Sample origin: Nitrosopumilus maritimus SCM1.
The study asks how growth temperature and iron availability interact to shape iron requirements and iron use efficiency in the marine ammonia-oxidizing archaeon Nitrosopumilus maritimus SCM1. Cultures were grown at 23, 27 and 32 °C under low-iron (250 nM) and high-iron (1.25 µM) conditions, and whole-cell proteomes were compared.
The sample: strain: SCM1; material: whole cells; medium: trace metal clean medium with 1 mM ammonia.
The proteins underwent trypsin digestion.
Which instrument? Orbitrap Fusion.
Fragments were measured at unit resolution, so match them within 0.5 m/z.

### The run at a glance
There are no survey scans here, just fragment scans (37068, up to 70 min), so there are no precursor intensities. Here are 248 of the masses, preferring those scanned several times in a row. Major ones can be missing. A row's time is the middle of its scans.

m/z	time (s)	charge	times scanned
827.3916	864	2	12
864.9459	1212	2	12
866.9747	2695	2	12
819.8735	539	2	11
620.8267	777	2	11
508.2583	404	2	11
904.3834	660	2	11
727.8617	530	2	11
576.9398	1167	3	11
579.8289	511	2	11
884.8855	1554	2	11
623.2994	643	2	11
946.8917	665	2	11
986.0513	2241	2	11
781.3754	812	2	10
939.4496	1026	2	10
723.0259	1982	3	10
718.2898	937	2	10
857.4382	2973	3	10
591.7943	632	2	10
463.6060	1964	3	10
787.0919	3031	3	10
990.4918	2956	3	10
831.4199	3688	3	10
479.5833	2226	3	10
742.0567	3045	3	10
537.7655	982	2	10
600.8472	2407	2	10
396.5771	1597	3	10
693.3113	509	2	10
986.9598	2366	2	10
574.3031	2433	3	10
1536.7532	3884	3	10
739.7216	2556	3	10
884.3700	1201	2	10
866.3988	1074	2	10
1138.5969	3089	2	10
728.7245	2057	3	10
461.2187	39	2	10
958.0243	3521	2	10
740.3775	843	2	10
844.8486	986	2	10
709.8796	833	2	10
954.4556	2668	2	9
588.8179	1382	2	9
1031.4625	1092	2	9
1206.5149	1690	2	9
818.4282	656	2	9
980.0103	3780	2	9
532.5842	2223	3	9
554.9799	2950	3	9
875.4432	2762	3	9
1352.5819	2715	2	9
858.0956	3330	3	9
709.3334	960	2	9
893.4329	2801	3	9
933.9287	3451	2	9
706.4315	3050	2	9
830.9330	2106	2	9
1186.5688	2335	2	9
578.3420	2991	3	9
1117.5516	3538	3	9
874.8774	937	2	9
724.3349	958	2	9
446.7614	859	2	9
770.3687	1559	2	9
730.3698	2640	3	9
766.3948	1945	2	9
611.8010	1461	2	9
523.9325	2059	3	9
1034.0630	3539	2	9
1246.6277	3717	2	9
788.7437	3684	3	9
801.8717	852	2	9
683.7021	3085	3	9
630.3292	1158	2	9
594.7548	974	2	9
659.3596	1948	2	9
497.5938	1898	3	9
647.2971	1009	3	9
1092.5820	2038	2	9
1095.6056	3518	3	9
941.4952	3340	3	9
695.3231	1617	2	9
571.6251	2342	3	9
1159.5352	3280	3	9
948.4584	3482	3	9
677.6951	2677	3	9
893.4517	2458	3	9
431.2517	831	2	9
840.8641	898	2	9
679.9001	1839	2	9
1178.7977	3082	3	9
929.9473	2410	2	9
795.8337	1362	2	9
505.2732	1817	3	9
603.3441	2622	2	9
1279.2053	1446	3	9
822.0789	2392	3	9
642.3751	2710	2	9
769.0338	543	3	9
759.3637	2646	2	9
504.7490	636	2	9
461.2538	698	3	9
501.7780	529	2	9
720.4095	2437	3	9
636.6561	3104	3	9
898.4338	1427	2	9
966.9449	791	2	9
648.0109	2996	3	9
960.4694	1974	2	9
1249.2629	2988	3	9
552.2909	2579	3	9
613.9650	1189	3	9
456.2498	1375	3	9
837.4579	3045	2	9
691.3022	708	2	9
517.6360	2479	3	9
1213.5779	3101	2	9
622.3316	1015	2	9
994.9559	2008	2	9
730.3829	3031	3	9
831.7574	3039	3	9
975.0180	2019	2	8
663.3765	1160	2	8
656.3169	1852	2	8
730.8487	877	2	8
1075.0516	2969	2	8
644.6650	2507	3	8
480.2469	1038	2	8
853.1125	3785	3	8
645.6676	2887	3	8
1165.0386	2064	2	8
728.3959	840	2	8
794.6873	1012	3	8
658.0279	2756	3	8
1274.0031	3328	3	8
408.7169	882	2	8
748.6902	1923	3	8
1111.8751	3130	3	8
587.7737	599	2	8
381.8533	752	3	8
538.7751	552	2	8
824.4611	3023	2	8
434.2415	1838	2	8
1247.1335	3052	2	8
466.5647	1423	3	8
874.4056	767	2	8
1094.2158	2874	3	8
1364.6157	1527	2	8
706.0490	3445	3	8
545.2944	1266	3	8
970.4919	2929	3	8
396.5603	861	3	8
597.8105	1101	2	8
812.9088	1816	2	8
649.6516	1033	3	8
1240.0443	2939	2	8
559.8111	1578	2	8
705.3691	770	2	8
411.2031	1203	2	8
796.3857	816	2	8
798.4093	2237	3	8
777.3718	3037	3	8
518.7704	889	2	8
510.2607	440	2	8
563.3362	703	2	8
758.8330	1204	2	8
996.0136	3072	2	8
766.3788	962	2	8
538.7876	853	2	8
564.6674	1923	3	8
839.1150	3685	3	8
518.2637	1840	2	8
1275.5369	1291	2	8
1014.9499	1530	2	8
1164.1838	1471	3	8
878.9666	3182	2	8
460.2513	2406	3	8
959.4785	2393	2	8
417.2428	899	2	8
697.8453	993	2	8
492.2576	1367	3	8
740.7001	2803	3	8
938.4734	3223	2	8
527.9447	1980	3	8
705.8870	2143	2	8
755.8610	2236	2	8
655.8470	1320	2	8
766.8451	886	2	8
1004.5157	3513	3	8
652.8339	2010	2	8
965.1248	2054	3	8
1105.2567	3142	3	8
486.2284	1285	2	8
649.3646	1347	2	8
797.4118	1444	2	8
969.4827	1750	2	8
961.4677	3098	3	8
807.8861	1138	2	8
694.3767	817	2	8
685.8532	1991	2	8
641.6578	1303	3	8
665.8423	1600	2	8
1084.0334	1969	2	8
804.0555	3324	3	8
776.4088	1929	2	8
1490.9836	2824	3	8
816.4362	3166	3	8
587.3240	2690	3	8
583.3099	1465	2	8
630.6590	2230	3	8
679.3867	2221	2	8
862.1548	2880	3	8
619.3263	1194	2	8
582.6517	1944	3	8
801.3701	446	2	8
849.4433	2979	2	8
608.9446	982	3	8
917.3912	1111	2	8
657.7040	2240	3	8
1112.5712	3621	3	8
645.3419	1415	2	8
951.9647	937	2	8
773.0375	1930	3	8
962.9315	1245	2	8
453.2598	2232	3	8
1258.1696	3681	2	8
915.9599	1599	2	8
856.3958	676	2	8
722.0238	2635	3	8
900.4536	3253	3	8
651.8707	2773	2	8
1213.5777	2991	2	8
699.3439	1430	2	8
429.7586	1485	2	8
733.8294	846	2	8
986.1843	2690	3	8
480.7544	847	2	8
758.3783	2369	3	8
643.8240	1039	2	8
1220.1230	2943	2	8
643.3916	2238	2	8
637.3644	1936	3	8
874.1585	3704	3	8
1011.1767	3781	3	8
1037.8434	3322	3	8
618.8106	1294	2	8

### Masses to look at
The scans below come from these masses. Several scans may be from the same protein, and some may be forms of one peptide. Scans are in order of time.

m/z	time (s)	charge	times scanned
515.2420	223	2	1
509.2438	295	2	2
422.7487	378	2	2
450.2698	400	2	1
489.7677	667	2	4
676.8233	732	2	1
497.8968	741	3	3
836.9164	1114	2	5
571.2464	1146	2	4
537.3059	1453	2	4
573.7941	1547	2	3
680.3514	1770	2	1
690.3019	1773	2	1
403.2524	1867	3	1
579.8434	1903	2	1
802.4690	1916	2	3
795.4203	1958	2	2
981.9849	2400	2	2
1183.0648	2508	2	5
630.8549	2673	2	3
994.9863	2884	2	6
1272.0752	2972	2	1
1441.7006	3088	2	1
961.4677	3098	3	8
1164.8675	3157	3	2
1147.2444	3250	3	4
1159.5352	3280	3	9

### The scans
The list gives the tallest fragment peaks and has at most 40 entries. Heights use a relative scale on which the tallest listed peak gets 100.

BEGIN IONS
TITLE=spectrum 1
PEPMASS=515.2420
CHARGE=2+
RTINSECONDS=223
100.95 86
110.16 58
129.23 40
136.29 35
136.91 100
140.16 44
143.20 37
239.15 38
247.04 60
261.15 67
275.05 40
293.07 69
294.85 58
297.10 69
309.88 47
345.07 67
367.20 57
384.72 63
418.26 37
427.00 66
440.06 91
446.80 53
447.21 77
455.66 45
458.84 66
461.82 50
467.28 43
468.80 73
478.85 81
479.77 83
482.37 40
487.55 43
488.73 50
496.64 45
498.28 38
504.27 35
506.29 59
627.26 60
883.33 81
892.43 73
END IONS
Annotation: y5 at 627.26, y7 at 892.43, y7^2 at 446.80, b2 at 275.05, b4 at 504.27, b7 at 883.33, a2 at 247.04, parent-H2O^2 at 506.29, Y immonium at 136.29
Sequence: HHQTYTDK
Estimated probability: 99%

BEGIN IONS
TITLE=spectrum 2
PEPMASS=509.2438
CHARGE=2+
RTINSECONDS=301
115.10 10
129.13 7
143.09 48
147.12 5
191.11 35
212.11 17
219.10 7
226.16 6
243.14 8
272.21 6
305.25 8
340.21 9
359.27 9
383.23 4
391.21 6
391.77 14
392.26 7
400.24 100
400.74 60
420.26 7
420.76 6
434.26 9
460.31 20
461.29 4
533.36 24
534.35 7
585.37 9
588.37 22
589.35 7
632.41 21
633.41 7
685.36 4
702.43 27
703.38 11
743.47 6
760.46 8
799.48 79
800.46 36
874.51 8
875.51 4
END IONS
Annotation: y2 at 272.21, y3 at 359.27, y4 at 460.31, y5 at 588.37, y6 at 702.43, y7 at 799.48, y7^2 at 400.24, b2 at 219.10, y6-NH3 at 685.36, y7-H2O^2 at 391.21, a2 at 191.11, y4+i at 461.29, y5+i at 589.35, y6+i at 703.38, y7+i at 800.46
Sequence: SMPNQTSPR
Estimated probability: 99%

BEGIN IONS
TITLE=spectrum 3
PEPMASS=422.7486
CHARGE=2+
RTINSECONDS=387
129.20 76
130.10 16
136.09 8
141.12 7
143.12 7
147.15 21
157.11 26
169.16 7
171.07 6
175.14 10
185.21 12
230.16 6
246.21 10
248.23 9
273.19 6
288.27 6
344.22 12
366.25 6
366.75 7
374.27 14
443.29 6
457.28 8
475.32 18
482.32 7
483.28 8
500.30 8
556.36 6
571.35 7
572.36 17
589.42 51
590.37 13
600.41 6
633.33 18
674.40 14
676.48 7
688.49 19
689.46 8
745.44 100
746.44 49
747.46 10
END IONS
Annotation: y1 at 147.15, y2 at 246.21, y4 at 374.27, y5 at 475.32, y6 at 589.42, y7 at 688.49, y8 at 745.44, b2 at 157.11, y5-H2O at 457.28, y6-NH3 at 572.36, a2 at 129.20, a5 at 443.29, a6 at 500.30, y6+i at 590.37, y7+i at 689.46, y8+i at 746.44
Sequence: VGVNTGAVK
Estimated probability: 99%

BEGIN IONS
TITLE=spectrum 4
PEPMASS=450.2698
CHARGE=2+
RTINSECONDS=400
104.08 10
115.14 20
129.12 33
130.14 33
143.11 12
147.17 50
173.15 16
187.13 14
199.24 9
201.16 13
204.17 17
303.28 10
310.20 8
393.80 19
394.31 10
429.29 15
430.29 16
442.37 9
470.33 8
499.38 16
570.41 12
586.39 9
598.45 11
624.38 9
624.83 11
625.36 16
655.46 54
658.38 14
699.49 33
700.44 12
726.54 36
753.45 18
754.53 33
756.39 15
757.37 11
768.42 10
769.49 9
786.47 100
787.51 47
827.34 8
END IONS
Annotation: y1 at 147.17, y4 at 430.29, y5 at 586.39, y6 at 699.49, y7 at 786.47, y7^2 at 393.80, b2 at 201.16, b4 at 470.33, b6 at 624.38, b7 at 753.45, y1-H2O at 129.12, a2 at 173.15, y6+i at 700.44, y7+i at 787.51
Sequence: ISLRPGEK
Estimated probability: 99%

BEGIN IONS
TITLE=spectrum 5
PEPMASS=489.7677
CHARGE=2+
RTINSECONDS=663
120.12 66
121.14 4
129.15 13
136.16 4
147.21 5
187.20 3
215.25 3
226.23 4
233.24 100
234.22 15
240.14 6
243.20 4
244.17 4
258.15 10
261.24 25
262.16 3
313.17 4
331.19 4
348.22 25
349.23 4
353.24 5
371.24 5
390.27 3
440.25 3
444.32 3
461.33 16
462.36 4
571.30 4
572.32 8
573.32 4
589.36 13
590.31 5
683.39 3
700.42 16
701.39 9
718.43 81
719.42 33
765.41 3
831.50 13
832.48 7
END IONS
Annotation: y1 at 147.21, y3 at 348.22, y4 at 461.33, y5 at 589.36, y6 at 718.43, y7 at 831.50, b3 at 390.27, b7 at 832.48, y1-H2O at 129.15, y3-NH3 at 331.19, y4-NH3 at 444.32, y5-H2O at 571.30, y5-NH3 at 572.32, a2 at 233.24, y2 or b2 at 261.24, b6-H2O or y6-H2O at 700.42, y4+i at 462.36, y5-NH3+i at 573.32, y5+i at 590.31, y6+i at 719.42
Sequence: FIEQISNK
Estimated probability: 99%

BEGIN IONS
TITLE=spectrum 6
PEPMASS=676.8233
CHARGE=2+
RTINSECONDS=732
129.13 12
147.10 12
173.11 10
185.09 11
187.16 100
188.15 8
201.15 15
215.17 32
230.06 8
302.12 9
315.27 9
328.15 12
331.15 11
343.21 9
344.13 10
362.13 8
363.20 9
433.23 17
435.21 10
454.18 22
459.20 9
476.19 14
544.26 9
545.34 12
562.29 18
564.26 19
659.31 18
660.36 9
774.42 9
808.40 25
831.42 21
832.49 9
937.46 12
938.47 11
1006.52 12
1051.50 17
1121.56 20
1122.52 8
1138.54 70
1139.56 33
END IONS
Annotation: y1 at 147.10, y4 at 435.21, y5 at 564.26, y7 at 808.40, y8 at 937.46, y9 at 1051.50, y10 at 1138.54, b2 at 215.17, b3 at 302.12, b5 at 545.34, y1-H2O at 129.13, b6-NH3 at 659.31, a2 at 187.16, y10+i at 1139.56
Sequence: TLSNEMIENSSK
Estimated probability: 99%

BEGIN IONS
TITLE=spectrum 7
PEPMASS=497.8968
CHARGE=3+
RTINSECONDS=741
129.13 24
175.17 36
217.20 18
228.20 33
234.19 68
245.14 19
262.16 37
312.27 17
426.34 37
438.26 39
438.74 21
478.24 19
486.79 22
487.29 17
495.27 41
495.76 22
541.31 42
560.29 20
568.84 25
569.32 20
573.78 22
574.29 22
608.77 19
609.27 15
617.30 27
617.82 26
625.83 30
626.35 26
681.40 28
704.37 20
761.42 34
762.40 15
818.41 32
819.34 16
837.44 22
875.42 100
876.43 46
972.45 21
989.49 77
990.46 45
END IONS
Annotation: y1 at 175.17, y2 at 312.27, y3 at 426.34, y4 at 541.31, y5 at 704.37, y6 at 761.42, y7 at 818.41, y8 at 875.42, y8^2 at 438.26, y9 at 989.49, y9^2 at 495.27, y10^2 at 568.84, y11^2 at 625.83, b2 at 129.13, y9-NH3 at 972.45, y6+i at 762.40, y7+i at 819.34, y8+i at 876.43, y9+i at 990.46
Sequence: GAINFNGGGYDNHR
Estimated probability: 99%

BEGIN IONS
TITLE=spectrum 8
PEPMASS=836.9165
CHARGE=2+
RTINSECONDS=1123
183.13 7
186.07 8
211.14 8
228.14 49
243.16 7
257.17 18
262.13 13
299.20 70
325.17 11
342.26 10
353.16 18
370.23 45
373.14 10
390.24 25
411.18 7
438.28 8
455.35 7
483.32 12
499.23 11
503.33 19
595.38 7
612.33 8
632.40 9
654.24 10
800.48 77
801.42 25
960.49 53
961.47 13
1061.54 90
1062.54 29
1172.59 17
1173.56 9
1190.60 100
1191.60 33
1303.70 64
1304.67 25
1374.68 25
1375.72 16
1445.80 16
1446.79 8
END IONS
Annotation: y2 at 262.13, y3 at 390.24, y4 at 503.33, y5 at 632.40, y7 at 800.48, y8 at 960.49, y9 at 1061.54, y10 at 1190.60, y11 at 1303.70, y12 at 1374.68, y13 at 1445.80, b2 at 228.14, b3 at 299.20, b4 at 370.23, b5 at 483.32, b6 at 612.33, y3-NH3 at 373.14, y10-H2O at 1172.59, b2-NH3 at 211.14, b4-NH3 at 353.16, b6-NH3 at 595.38, a4 at 342.26, a5 at 455.35, y7+i at 801.42, y8+i at 961.47, y9+i at 1062.54, y10+i at 1191.60, y11+i at 1304.67, y12+i at 1375.72, y13+i at 1446.79
Sequence: LNAALETC[Carbamidomethyl]PAEIQDK
Estimated probability: 99%

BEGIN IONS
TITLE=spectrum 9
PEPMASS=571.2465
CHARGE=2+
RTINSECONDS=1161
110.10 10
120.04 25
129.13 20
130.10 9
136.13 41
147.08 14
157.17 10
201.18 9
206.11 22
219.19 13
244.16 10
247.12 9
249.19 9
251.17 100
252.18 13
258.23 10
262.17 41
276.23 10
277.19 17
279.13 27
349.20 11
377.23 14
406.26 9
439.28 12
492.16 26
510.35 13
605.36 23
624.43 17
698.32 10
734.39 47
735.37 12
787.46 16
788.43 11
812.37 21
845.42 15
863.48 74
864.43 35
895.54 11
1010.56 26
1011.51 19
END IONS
Annotation: y2 at 262.17, y3 at 377.23, y4 at 492.16, y5 at 605.36, y6 at 734.39, y7 at 863.48, y8 at 1010.56, b2 at 279.13, y1-H2O at 157.17, y2-H2O at 244.16, y7-H2O at 845.42, a2 at 251.17, F immonium at 120.04, y6+i at 735.37, y7+i at 864.43, y8+i at 1011.51
Sequence: MFEELDDSR
Estimated probability: 99%

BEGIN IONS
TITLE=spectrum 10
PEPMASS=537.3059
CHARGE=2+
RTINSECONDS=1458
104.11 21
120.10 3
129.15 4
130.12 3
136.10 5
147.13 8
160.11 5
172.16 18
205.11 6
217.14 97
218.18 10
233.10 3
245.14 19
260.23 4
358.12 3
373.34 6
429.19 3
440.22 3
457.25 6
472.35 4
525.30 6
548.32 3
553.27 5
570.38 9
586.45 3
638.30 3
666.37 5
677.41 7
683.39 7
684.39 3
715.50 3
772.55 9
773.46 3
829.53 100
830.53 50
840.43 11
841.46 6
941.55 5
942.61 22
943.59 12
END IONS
Annotation: y1 at 147.13, y2 at 260.23, y3 at 373.34, y4 at 472.35, y5 at 586.45, y6 at 715.50, y7 at 772.55, y8 at 829.53, y9 at 942.61, b2 at 245.14, y1-H2O at 129.15, b7-H2O at 683.39, a2 at 217.14, y7+i at 773.46, y8+i at 830.53, y9+i at 943.59
Sequence: MLGGENVLIK
Estimated probability: 99%

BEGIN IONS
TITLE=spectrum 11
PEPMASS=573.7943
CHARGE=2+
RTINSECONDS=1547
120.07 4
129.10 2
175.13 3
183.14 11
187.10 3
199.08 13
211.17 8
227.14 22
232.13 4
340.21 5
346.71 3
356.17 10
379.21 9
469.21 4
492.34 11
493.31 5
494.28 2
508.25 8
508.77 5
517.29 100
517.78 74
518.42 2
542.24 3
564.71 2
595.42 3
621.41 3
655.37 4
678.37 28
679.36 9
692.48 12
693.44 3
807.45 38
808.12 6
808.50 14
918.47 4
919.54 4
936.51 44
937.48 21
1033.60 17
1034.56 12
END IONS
Annotation: y1 at 175.13, y2 at 232.13, y3 at 379.21, y4 at 492.34, y5 at 621.41, y6 at 678.37, y7 at 807.45, y8 at 936.51, y9 at 1033.60, y9^2 at 517.29, b2 at 211.17, b3 at 340.21, b4 at 469.21, b6 at 655.37, y8-H2O at 918.47, b5-H2O at 508.25, a2 at 183.14, F immonium at 120.07, y4+i at 493.31, y6+i at 679.36, y8+i at 937.48, y9+i at 1034.56
Sequence: LPEEGELFGR
Estimated probability: 99%

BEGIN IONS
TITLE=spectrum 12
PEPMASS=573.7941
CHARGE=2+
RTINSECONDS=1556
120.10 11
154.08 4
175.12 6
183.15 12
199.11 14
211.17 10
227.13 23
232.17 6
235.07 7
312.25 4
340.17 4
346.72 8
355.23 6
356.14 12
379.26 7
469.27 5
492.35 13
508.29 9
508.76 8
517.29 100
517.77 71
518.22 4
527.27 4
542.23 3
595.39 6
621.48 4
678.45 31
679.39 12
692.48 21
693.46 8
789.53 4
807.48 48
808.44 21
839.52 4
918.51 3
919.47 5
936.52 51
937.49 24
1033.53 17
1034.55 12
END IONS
Same precursor as scan 11 and at about the same time. Shared peaks include that scan's y3, y4, y5, y6, y7, y8, y9 and y9^2.
Annotation: y1 at 175.12, y2 at 232.17, y3 at 379.26, y4 at 492.35, y5 at 621.48, y6 at 678.45, y7 at 807.48, y8 at 936.52, y9 at 1033.53, y9^2 at 517.29, b2 at 211.17, b3 at 340.17, b4 at 469.27, y7-H2O at 789.53, y8-H2O at 918.51, y8-NH3 at 919.47, b5-H2O at 508.29, a2 at 183.15, a3 at 312.25, F immonium at 120.10, y6+i at 679.39, y7+i at 808.44, y8+i at 937.49, y9+i at 1034.55
Sequence: LPEEGELFGR
Estimated probability: 99%

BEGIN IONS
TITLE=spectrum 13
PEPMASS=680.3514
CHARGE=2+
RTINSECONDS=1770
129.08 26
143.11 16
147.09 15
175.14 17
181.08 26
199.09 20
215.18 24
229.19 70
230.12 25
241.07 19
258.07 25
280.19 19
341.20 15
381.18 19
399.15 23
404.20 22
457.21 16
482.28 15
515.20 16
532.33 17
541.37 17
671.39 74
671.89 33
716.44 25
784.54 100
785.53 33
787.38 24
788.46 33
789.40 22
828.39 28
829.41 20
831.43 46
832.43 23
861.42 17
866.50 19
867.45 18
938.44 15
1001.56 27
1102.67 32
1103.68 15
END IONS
Annotation: y1 at 147.09, y3 at 404.20, y4 at 532.33, y6 at 716.44, y7 at 831.43, y9 at 1001.56, y10 at 1102.67, b2 at 258.07, b8 at 828.39, y1-H2O at 129.08, y4-NH3 at 515.20, b2-NH3 at 241.07, b3-H2O at 341.20, b4-NH3 at 399.15, b9-H2O at 938.44, parent-H2O^2 at 671.39, y7+i at 832.43, y10+i at 1103.68
Sequence: QETGLDAIQWAK
Estimated probability: 99%

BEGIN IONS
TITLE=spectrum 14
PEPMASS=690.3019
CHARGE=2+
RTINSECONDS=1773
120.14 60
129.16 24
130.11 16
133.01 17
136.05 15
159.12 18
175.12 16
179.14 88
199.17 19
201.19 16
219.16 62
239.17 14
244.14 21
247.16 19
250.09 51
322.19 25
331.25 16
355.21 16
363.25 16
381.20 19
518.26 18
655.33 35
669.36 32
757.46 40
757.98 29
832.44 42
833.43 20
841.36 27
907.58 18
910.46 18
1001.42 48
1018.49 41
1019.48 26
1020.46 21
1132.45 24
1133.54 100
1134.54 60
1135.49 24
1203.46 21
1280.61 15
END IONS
Annotation: y1 at 175.12, y2 at 322.19, y5 at 669.36, y6 at 832.44, y8 at 1018.49, y9 at 1133.54, y10 at 1280.61, b2 at 247.16, y8-NH3 at 1001.42, a2 at 219.16, F immonium at 120.14, Y immonium at 136.05, y6+i at 833.43, y8+i at 1019.48, y9+i at 1134.54
Sequence: VFDGEYSMEFR
Estimated probability: 99%

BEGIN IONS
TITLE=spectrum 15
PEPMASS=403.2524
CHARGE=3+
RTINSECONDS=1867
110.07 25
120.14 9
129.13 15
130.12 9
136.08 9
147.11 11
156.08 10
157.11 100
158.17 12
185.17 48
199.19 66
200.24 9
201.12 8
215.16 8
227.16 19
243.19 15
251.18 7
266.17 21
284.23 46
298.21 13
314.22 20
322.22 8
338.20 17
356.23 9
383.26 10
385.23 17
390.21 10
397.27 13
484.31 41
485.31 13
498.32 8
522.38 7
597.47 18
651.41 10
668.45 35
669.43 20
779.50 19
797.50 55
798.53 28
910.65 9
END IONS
Annotation: y1 at 147.11, y2 at 284.23, y3 at 397.27, y4 at 484.31, y5 at 597.47, y6 at 668.45, y7 at 797.50, y8 at 910.65, b2 at 227.16, b3 at 298.21, y1-H2O at 129.13, y2-H2O at 266.17, y6-NH3 at 651.41, y7-H2O at 779.50, y7-H2O^2 at 390.21, a2 at 199.19, H immonium at 110.07, y4+i at 485.31, y6+i at 669.43, y7+i at 798.53
Sequence: LLAIEAISLHK
Estimated probability: 99%

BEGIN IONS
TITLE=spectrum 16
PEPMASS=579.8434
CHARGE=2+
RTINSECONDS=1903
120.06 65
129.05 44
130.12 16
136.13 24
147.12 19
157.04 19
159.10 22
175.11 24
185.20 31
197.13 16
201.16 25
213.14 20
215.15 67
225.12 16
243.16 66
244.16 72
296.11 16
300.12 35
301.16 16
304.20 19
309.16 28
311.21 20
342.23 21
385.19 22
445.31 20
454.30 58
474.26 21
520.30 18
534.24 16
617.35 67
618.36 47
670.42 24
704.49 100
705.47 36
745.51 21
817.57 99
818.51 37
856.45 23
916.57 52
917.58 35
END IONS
Annotation: y1 at 147.12, y2 at 244.16, y4 at 454.30, y5 at 617.35, y5^2 at 309.16, y6 at 704.49, y7 at 817.57, y8 at 916.57, b2 at 243.16, b3 at 342.23, y1-H2O at 129.05, b2-H2O at 225.12, a2 at 215.15, Y immonium at 136.13, y7+i at 818.51, y8+i at 917.58
Sequence: ELVISYPLPK
Estimated probability: 99%

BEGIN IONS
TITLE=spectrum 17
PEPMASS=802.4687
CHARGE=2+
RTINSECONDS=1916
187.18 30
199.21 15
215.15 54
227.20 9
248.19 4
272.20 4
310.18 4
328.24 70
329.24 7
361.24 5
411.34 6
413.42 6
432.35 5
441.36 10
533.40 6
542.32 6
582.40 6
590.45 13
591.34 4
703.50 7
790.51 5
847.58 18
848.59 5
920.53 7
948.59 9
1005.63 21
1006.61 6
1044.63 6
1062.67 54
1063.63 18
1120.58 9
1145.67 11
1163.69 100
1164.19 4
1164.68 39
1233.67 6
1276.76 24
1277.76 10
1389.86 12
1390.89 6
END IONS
Annotation: y2 at 248.19, y3 at 361.24, y4 at 432.35, y5 at 533.40, y6 at 590.45, y7 at 703.50, y8 at 790.51, y9 at 847.58, y10 at 948.59, y11 at 1005.63, y12 at 1062.67, y13 at 1163.69, y14 at 1276.76, y15 at 1389.86, b2 at 215.15, b3 at 328.24, b4 at 441.36, b5 at 542.32, y12-H2O at 1044.63, y13-H2O at 1145.67, b3-H2O at 310.18, a2 at 187.18, a4 at 413.42, y6+i at 591.34, y9+i at 848.59, y11+i at 1006.61, y12+i at 1063.63, y14+i at 1277.76, y15+i at 1390.89
Sequence: TILITGGTGSLGTALTK
Estimated probability: 99%

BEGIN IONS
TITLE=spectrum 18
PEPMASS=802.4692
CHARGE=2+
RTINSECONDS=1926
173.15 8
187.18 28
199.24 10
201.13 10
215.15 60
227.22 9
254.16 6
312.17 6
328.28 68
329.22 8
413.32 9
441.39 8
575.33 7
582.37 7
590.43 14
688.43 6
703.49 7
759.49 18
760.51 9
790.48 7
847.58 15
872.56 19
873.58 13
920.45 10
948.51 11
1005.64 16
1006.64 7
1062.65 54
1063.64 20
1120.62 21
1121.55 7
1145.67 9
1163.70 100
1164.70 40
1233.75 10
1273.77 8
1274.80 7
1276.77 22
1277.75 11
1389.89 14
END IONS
The same precursor as scan 17 and at about the same time. Shared peaks include scan 17's y8, y9, y10, y11, y12, y13, y14 and y15.
Annotation: y6 at 590.43, y7 at 703.49, y8 at 790.48, y9 at 847.58, y10 at 948.51, y11 at 1005.64, y12 at 1062.65, y13 at 1163.70, y14 at 1276.77, y15 at 1389.89, b2 at 215.15, b3 at 328.28, b4 at 441.39, y13-H2O at 1145.67, a2 at 187.18, a4 at 413.32, y11+i at 1006.64, y12+i at 1063.64, y13+i at 1164.70, y14+i at 1277.75
Sequence: TILITGGTGSLGTALTK
Estimated probability: 99%

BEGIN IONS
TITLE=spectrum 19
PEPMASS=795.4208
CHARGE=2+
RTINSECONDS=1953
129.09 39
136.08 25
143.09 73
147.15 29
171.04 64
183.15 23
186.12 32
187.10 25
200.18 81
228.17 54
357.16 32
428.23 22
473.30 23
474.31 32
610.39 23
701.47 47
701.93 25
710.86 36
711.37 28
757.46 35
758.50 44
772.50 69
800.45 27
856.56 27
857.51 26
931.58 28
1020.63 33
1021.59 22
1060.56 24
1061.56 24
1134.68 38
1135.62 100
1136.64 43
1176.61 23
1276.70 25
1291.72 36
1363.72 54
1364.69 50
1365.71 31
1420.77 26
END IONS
Annotation: y1 at 147.15, y5 at 473.30, y6 at 610.39, y7 at 757.46, y8 at 856.56, y10 at 1134.68, y13^2 at 710.86, b2 at 171.04, b4 at 357.16, y1-H2O at 129.09, a2 at 143.09, a5 at 428.23, Y immonium at 136.08
Sequence: AVEGVDYVFHAAALK
Estimated probability: 98%

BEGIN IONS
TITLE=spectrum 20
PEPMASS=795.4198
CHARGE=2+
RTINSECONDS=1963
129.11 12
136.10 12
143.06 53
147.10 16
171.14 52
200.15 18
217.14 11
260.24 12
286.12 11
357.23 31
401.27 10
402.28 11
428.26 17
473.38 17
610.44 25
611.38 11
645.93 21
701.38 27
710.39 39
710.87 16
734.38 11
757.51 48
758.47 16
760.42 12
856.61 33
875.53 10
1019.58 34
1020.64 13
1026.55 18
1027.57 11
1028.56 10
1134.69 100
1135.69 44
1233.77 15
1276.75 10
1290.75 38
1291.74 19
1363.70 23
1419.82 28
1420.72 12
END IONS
Same precursor as scan 19 and at about the same time. Recurring here: scan 19's b4, y1, y5, y6, y7, y8, y10 and y13^2.
Annotation: y1 at 147.10, y2 at 260.24, y4 at 402.28, y5 at 473.38, y6 at 610.44, y7 at 757.51, y8 at 856.61, y9 at 1019.58, y10 at 1134.69, y11 at 1233.77, y12 at 1290.75, y12^2 at 645.93, y13 at 1419.82, y13^2 at 710.39, b2 at 171.14, b4 at 357.23, b7 at 734.38, y1-H2O at 129.11, y13-H2O^2 at 701.38, a2 at 143.06, a5 at 428.26, Y immonium at 136.10, y6+i at 611.38, y7+i at 758.47, y9+i at 1020.64, y10+i at 1135.69, y12+i at 1291.74, y13+i at 1420.72
Sequence: AVEGVDYVFHAAALK
Estimated probability: 99%

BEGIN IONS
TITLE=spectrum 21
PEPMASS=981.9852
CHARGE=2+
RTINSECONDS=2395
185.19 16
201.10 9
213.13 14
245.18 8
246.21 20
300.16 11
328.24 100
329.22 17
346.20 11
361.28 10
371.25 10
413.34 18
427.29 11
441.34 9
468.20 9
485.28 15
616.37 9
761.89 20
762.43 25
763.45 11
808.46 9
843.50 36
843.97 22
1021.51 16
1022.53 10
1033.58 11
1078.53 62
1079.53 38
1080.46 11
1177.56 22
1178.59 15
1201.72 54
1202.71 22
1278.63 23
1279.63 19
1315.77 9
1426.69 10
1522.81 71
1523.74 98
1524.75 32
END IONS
Annotation: y2 at 246.21, y3 at 361.28, y7 at 808.46, y10 at 1021.51, y11 at 1078.53, y12 at 1177.56, y13 at 1278.63, y15 at 1522.81, y15^2 at 761.89, b2 at 213.13, b3 at 328.24, b4 at 441.34, a2 at 185.19, a3 at 300.16, a4 at 413.34, y10+i at 1022.53, y11+i at 1079.53, y12+i at 1178.59, y13+i at 1279.63
Sequence: VIDIPFTVGGGVNSMDDAR
Estimated probability: 99%

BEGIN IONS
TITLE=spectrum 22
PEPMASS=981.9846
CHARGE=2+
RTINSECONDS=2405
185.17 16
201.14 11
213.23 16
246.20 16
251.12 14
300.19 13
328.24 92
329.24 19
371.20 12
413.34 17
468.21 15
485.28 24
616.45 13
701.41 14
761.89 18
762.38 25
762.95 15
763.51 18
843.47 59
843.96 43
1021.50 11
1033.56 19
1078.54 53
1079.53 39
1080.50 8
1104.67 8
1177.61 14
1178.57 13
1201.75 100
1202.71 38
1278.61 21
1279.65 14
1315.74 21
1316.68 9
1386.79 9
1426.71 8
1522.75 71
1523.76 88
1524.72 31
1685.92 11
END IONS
Same precursor as scan 21 and at about the same time. The peaks in common include scan 21's b3, y2, y10, y11, y12, y13, y15 and y15^2.
Annotation: y2 at 246.20, y10 at 1021.50, y11 at 1078.54, y12 at 1177.61, y13 at 1278.61, y15 at 1522.75, y15^2 at 761.89, b2 at 213.23, b3 at 328.24, a2 at 185.17, a3 at 300.19, a4 at 413.34, y11+i at 1079.53, y12+i at 1178.57, y13+i at 1279.65
Sequence: VIDIPFTVGGGVNSMDDAR
Estimated probability: 90%

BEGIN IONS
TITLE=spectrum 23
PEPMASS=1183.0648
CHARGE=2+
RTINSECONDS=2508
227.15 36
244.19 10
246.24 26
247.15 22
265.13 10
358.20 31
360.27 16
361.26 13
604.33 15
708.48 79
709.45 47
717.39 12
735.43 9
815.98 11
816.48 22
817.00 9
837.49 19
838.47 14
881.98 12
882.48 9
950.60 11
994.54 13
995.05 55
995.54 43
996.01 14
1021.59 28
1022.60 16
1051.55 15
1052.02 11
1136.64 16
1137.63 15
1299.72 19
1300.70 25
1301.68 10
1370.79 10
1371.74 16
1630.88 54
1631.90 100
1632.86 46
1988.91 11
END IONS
Annotation: y2 at 246.24, y3 at 361.26, y6 at 708.48, y7 at 837.49, y8 at 950.60, y9 at 1021.59, y10 at 1136.64, y11 at 1299.72, y12 at 1370.79, y14 at 1630.88, y14^2 at 815.98, y17^2 at 994.54, b2 at 265.13, b5 at 604.33, b6 at 735.43, b8 at 995.54, b3-H2O at 360.27, b6-H2O at 717.39, y6+i at 709.45, y9+i at 1022.60
Sequence: YTLPEMPYAYDALEPHIDAR
Estimated probability: 99%

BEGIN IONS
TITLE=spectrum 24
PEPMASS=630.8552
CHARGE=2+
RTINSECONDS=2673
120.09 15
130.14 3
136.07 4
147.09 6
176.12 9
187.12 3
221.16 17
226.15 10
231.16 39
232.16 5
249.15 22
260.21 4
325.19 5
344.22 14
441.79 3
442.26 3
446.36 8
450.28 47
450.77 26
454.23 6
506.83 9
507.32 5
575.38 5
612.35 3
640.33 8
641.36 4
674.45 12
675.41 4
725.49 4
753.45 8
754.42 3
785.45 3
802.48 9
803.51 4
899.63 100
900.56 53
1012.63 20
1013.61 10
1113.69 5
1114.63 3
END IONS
Annotation: y1 at 147.09, y2 at 260.21, y3 at 446.36, y4 at 575.38, y5 at 674.45, y6 at 802.48, y7 at 899.63, y7^2 at 450.28, y8 at 1012.63, y8^2 at 506.83, y9 at 1113.69, b2 at 249.15, b9 at 1114.63, y1-NH3 at 130.14, y6-NH3 at 785.45, b2-H2O at 231.16, b3-H2O at 344.22, b4-NH3 at 442.26, a2 at 221.16, y5+i at 675.41, y6+i at 803.51, y7+i at 900.56, y8+i at 1013.61
Sequence: FTLPQVEWLK
Estimated probability: 99%

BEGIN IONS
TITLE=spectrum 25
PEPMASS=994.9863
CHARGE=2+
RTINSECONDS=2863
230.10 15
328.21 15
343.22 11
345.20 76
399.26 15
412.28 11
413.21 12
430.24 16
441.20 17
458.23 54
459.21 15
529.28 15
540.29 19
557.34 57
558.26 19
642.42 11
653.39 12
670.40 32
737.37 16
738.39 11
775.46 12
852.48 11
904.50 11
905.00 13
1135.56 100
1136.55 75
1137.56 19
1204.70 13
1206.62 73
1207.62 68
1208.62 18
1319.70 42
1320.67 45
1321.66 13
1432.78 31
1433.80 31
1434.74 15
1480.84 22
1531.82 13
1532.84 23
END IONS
Annotation: y6 at 737.37, y7 at 852.48, y9 at 1135.56, y10 at 1206.62, y11 at 1319.70, y12 at 1432.78, y13 at 1531.82, b2 at 230.10, b3 at 345.20, b4 at 458.23, b5 at 557.34, b6 at 670.40, b3-NH3 at 328.21, b4-NH3 at 441.20, b5-NH3 at 540.29, b6-NH3 at 653.39, a4 at 430.24, a5 at 529.28, a6 at 642.42, b4+i at 459.21, b5+i at 558.26, y9+i at 1136.55, y10+i at 1207.62, y12+i at 1433.80
Sequence: DNDIVIIAPWDFNEAEK
Estimated probability: 99%

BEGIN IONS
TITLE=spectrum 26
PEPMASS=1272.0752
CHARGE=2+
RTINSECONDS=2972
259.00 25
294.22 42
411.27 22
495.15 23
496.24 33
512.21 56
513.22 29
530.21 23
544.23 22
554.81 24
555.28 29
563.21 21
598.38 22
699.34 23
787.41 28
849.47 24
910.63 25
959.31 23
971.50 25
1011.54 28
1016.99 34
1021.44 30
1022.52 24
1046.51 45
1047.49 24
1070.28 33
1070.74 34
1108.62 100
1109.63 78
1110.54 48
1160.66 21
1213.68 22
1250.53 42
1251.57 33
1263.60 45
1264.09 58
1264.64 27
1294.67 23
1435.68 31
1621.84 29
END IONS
Annotation: y2 at 294.22, y4 at 496.24, y7 at 787.41, y9 at 1021.44, y11 at 1250.53, b6 at 512.21, b6-NH3 at 495.15, y9+i at 1022.52, y11+i at 1251.57
Sequence: PNGGGEPGGSIADAINDSFGSFSDFK
Estimated probability: 90%

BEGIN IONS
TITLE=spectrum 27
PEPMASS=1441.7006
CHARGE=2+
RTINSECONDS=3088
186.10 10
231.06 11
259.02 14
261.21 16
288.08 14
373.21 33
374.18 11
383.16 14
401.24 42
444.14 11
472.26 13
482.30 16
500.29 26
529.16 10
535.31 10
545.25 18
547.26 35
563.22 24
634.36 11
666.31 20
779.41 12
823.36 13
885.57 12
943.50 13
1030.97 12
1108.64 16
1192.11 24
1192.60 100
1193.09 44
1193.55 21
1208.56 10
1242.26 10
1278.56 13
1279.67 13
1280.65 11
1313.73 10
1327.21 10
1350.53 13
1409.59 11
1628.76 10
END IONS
Annotation: y2 at 261.21, y5 at 666.31, y6 at 779.41, y10 at 1313.73, y12 at 1628.76, y19^2 at 1192.11, b2 at 231.06, b3 at 288.08, b4 at 401.24, b5 at 500.29, b8 at 823.36, y4-NH3 at 535.31, b4-H2O at 383.16, b5-H2O at 482.30, a4 at 373.21, a5 at 472.26
Sequence: TEGLVPLLGC[Carbamidomethyl]DVWEHAYYLNYQNK
Estimated probability: 90%

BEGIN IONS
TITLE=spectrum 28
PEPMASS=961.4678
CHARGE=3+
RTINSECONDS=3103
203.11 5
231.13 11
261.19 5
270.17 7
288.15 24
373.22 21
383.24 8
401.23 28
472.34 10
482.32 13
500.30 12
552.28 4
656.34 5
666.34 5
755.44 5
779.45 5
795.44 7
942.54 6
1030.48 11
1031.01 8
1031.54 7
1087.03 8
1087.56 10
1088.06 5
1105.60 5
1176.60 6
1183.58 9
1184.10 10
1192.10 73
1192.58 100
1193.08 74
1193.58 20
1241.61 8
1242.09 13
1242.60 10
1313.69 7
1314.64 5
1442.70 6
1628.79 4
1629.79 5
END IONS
Same neutral mass as scan 27, in a different charge state and at about the same time. The peaks in common include that scan's b4, b5, y2, y5, y6, y10, y12 and y19^2.
Annotation: y2 at 261.19, y4 at 552.28, y5 at 666.34, y6 at 779.45, y7 at 942.54, y8 at 1105.60, y9 at 1176.60, y10 at 1313.69, y11 at 1442.70, y12 at 1628.79, y16^2 at 1030.48, y17^2 at 1087.03, y19^2 at 1192.10, y20^2 at 1242.09, b2 at 231.13, b3 at 288.15, b4 at 401.23, b5 at 500.30, b3-H2O at 270.17, b4-H2O at 383.24, b5-H2O at 482.32, a2 at 203.11, a4 at 373.22, a5 at 472.34, y10+i at 1314.64, y12+i at 1629.79
Sequence: TEGLVPLLGC[Carbamidomethyl]DVWEHAYYLNYQNK
Estimated probability: 99%

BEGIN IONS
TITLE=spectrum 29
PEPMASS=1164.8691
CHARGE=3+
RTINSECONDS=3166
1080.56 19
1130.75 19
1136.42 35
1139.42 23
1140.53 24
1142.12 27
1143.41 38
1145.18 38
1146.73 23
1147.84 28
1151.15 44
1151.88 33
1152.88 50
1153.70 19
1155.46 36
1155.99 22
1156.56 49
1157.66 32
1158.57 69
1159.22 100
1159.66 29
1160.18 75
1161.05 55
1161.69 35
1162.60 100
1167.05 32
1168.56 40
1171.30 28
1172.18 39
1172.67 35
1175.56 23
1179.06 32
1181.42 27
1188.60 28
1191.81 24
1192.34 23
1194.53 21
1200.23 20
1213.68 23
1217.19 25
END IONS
Annotation: y10 at 1136.42, b23^2 at 1179.06
Sequence: LFWNNM[Oxidation]KPNGGGEPGGSIADAINDSFGSFSDFK
Estimated probability: 60%

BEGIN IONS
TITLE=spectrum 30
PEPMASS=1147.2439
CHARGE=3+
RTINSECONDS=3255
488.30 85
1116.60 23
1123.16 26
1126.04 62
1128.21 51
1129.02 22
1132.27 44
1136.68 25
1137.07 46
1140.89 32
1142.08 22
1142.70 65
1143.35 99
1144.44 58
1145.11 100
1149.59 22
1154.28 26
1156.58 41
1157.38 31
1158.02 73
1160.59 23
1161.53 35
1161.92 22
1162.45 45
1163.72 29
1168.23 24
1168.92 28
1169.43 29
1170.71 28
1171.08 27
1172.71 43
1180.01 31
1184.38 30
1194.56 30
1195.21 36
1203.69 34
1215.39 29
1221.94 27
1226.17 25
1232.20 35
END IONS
Annotation: y4 at 488.30, b11 at 1170.71, b21^2 at 1169.43, b21-NH3^2 or b21-H2O^2 at 1160.59
Sequence: LNAALETC[Carbamidomethyl]PAEIQDKDILDILSDINSVPEDK
Estimated probability: 60%

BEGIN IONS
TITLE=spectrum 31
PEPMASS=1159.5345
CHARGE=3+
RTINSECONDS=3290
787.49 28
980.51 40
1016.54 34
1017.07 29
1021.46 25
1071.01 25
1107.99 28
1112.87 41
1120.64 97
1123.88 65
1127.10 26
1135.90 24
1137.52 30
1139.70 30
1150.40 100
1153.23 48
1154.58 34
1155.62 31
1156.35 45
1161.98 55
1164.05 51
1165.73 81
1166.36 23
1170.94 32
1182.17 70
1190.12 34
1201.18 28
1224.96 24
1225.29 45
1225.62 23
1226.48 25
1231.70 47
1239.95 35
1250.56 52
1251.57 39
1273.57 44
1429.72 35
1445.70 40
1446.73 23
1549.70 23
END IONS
Against scan 26, this peptide measures about 933.45 Da heavier. The peaks in common include that scan's y7, y9 and y11. Moved by the same mass: scan 26's b6 to 1445.70 (b13 here).
Annotation: y7 at 787.49, y9 at 1021.46, y11 at 1250.56, y14 at 1549.70, y20^2 at 1016.54, y24^2 at 1166.36, b13 at 1445.70, b23^2 at 1170.94, y11+i at 1251.57, b13+i at 1446.73
Sequence: LFWNNMKPNGGGEPGGSIADAINDSFGSFSDFK
Estimated probability: 90%

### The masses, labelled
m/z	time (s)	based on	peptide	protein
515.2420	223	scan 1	HHQTYTDK	Superoxide dismutase (A9A591)
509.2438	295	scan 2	SMPNQTSPR	Superoxide dismutase (A9A591)
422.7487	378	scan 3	VGVNTGAVK	hisF
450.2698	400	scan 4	ISLRPGEK	Polysaccharide biosynthesis protein CapD (A9A1S5)
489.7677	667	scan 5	FIEQISNK	Polysaccharide biosynthesis protein CapD (A9A1S5)
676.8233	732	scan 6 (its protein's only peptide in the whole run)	TLSNEMIENSSK	Protein tyrosine phosphatase (A9A198) (rests on one peptide)
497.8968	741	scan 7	GAINFNGGGYDNHR	Superoxide dismutase (A9A591)
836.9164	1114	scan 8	LNAALETC[Carbamidomethyl]PAEIQDK	Superoxide dismutase (A9A591)
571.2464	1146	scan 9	MFEELDDSR	Polysaccharide biosynthesis protein CapD (A9A1S5)
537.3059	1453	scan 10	MLGGENVLIK	eif1a
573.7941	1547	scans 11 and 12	LPEEGELFGR	eif1a
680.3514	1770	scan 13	QETGLDAIQWAK	hisF
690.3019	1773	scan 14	VFDGEYSMEFR	rlmE
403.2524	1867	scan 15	LLAIEAISLHK	Phosphate uptake regulator, PhoU (A9A2T6)
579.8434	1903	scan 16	ELVISYPLPK	Phosphate uptake regulator, PhoU (A9A2T6)
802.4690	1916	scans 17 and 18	TILITGGTGSLGTALTK	Polysaccharide biosynthesis protein CapD (A9A1S5)
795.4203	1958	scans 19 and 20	AVEGVDYVFHAAALK	Polysaccharide biosynthesis protein CapD (A9A1S5)
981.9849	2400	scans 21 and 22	VIDIPFTVGGGVNSMDDAR	hisF
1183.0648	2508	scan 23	YTLPEMPYAYDALEPHIDAR	Superoxide dismutase (A9A591)
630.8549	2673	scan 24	FTLPQVEWLK	eif1a
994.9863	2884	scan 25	DNDIVIIAPWDFNEAEK	eif1a
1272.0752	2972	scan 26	PNGGGEPGGSIADAINDSFGSFSDFK	Superoxide dismutase (A9A591)
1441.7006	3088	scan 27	TEGLVPLLGC[Carbamidomethyl]DVWEHAYYLNYQNK	Superoxide dismutase (A9A591)
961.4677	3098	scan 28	TEGLVPLLGC[Carbamidomethyl]DVWEHAYYLNYQNK	Superoxide dismutase (A9A591)
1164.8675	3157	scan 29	LFWNNM[Oxidation]KPNGGGEPGGSIADAINDSFGSFSDFK (uncertain)	Superoxide dismutase (A9A591), if the peptide is right
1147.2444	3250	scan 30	LNAALETC[Carbamidomethyl]PAEIQDKDILDILSDINSVPEDK (uncertain)	Superoxide dismutase (A9A591), if the peptide is right
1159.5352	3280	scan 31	LFWNNMKPNGGGEPGGSIADAINDSFGSFSDFK	Superoxide dismutase (A9A591)

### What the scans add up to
- Scans 1, 2, 7, 8, 23, 26, 27, 28 and 31: 8 peptides of Superoxide dismutase (Nmar_0394, A9A591). These scans cover residues 4-23, 32-54, 72-118 and 149-181 of its 206 residues. Scans 29 and 30 may belong here too.
- Scans 3, 13, 21 and 22: 3 peptides of Imidazole glycerol phosphate synthase subunit HisF (hisF, A9A5X0). These scans cover residues 72-90, 100-108 and 162-173 of its 266 residues.
- Scans 4, 5, 9, 17, 18, 19 and 20: 5 peptides of Polysaccharide biosynthesis protein CapD (Nmar_0146, A9A1S5). These scans cover residues 6-22, 45-53, 70-84, 178-185 and 251-258 of its 329 residues.
- Scans 10, 11, 12, 24 and 25: 4 peptides of Translation initiation factor 1A (eif1a, A9A209). These scans cover residues 17-26, 30-39, 62-78 and 85-94 of its 103 residues.
- Scans 15 and 16: 2 peptides of Phosphate uptake regulator, PhoU (Nmar_1717, A9A2T6). These scans cover residues 57-66 and 266-276 of its 326 residues.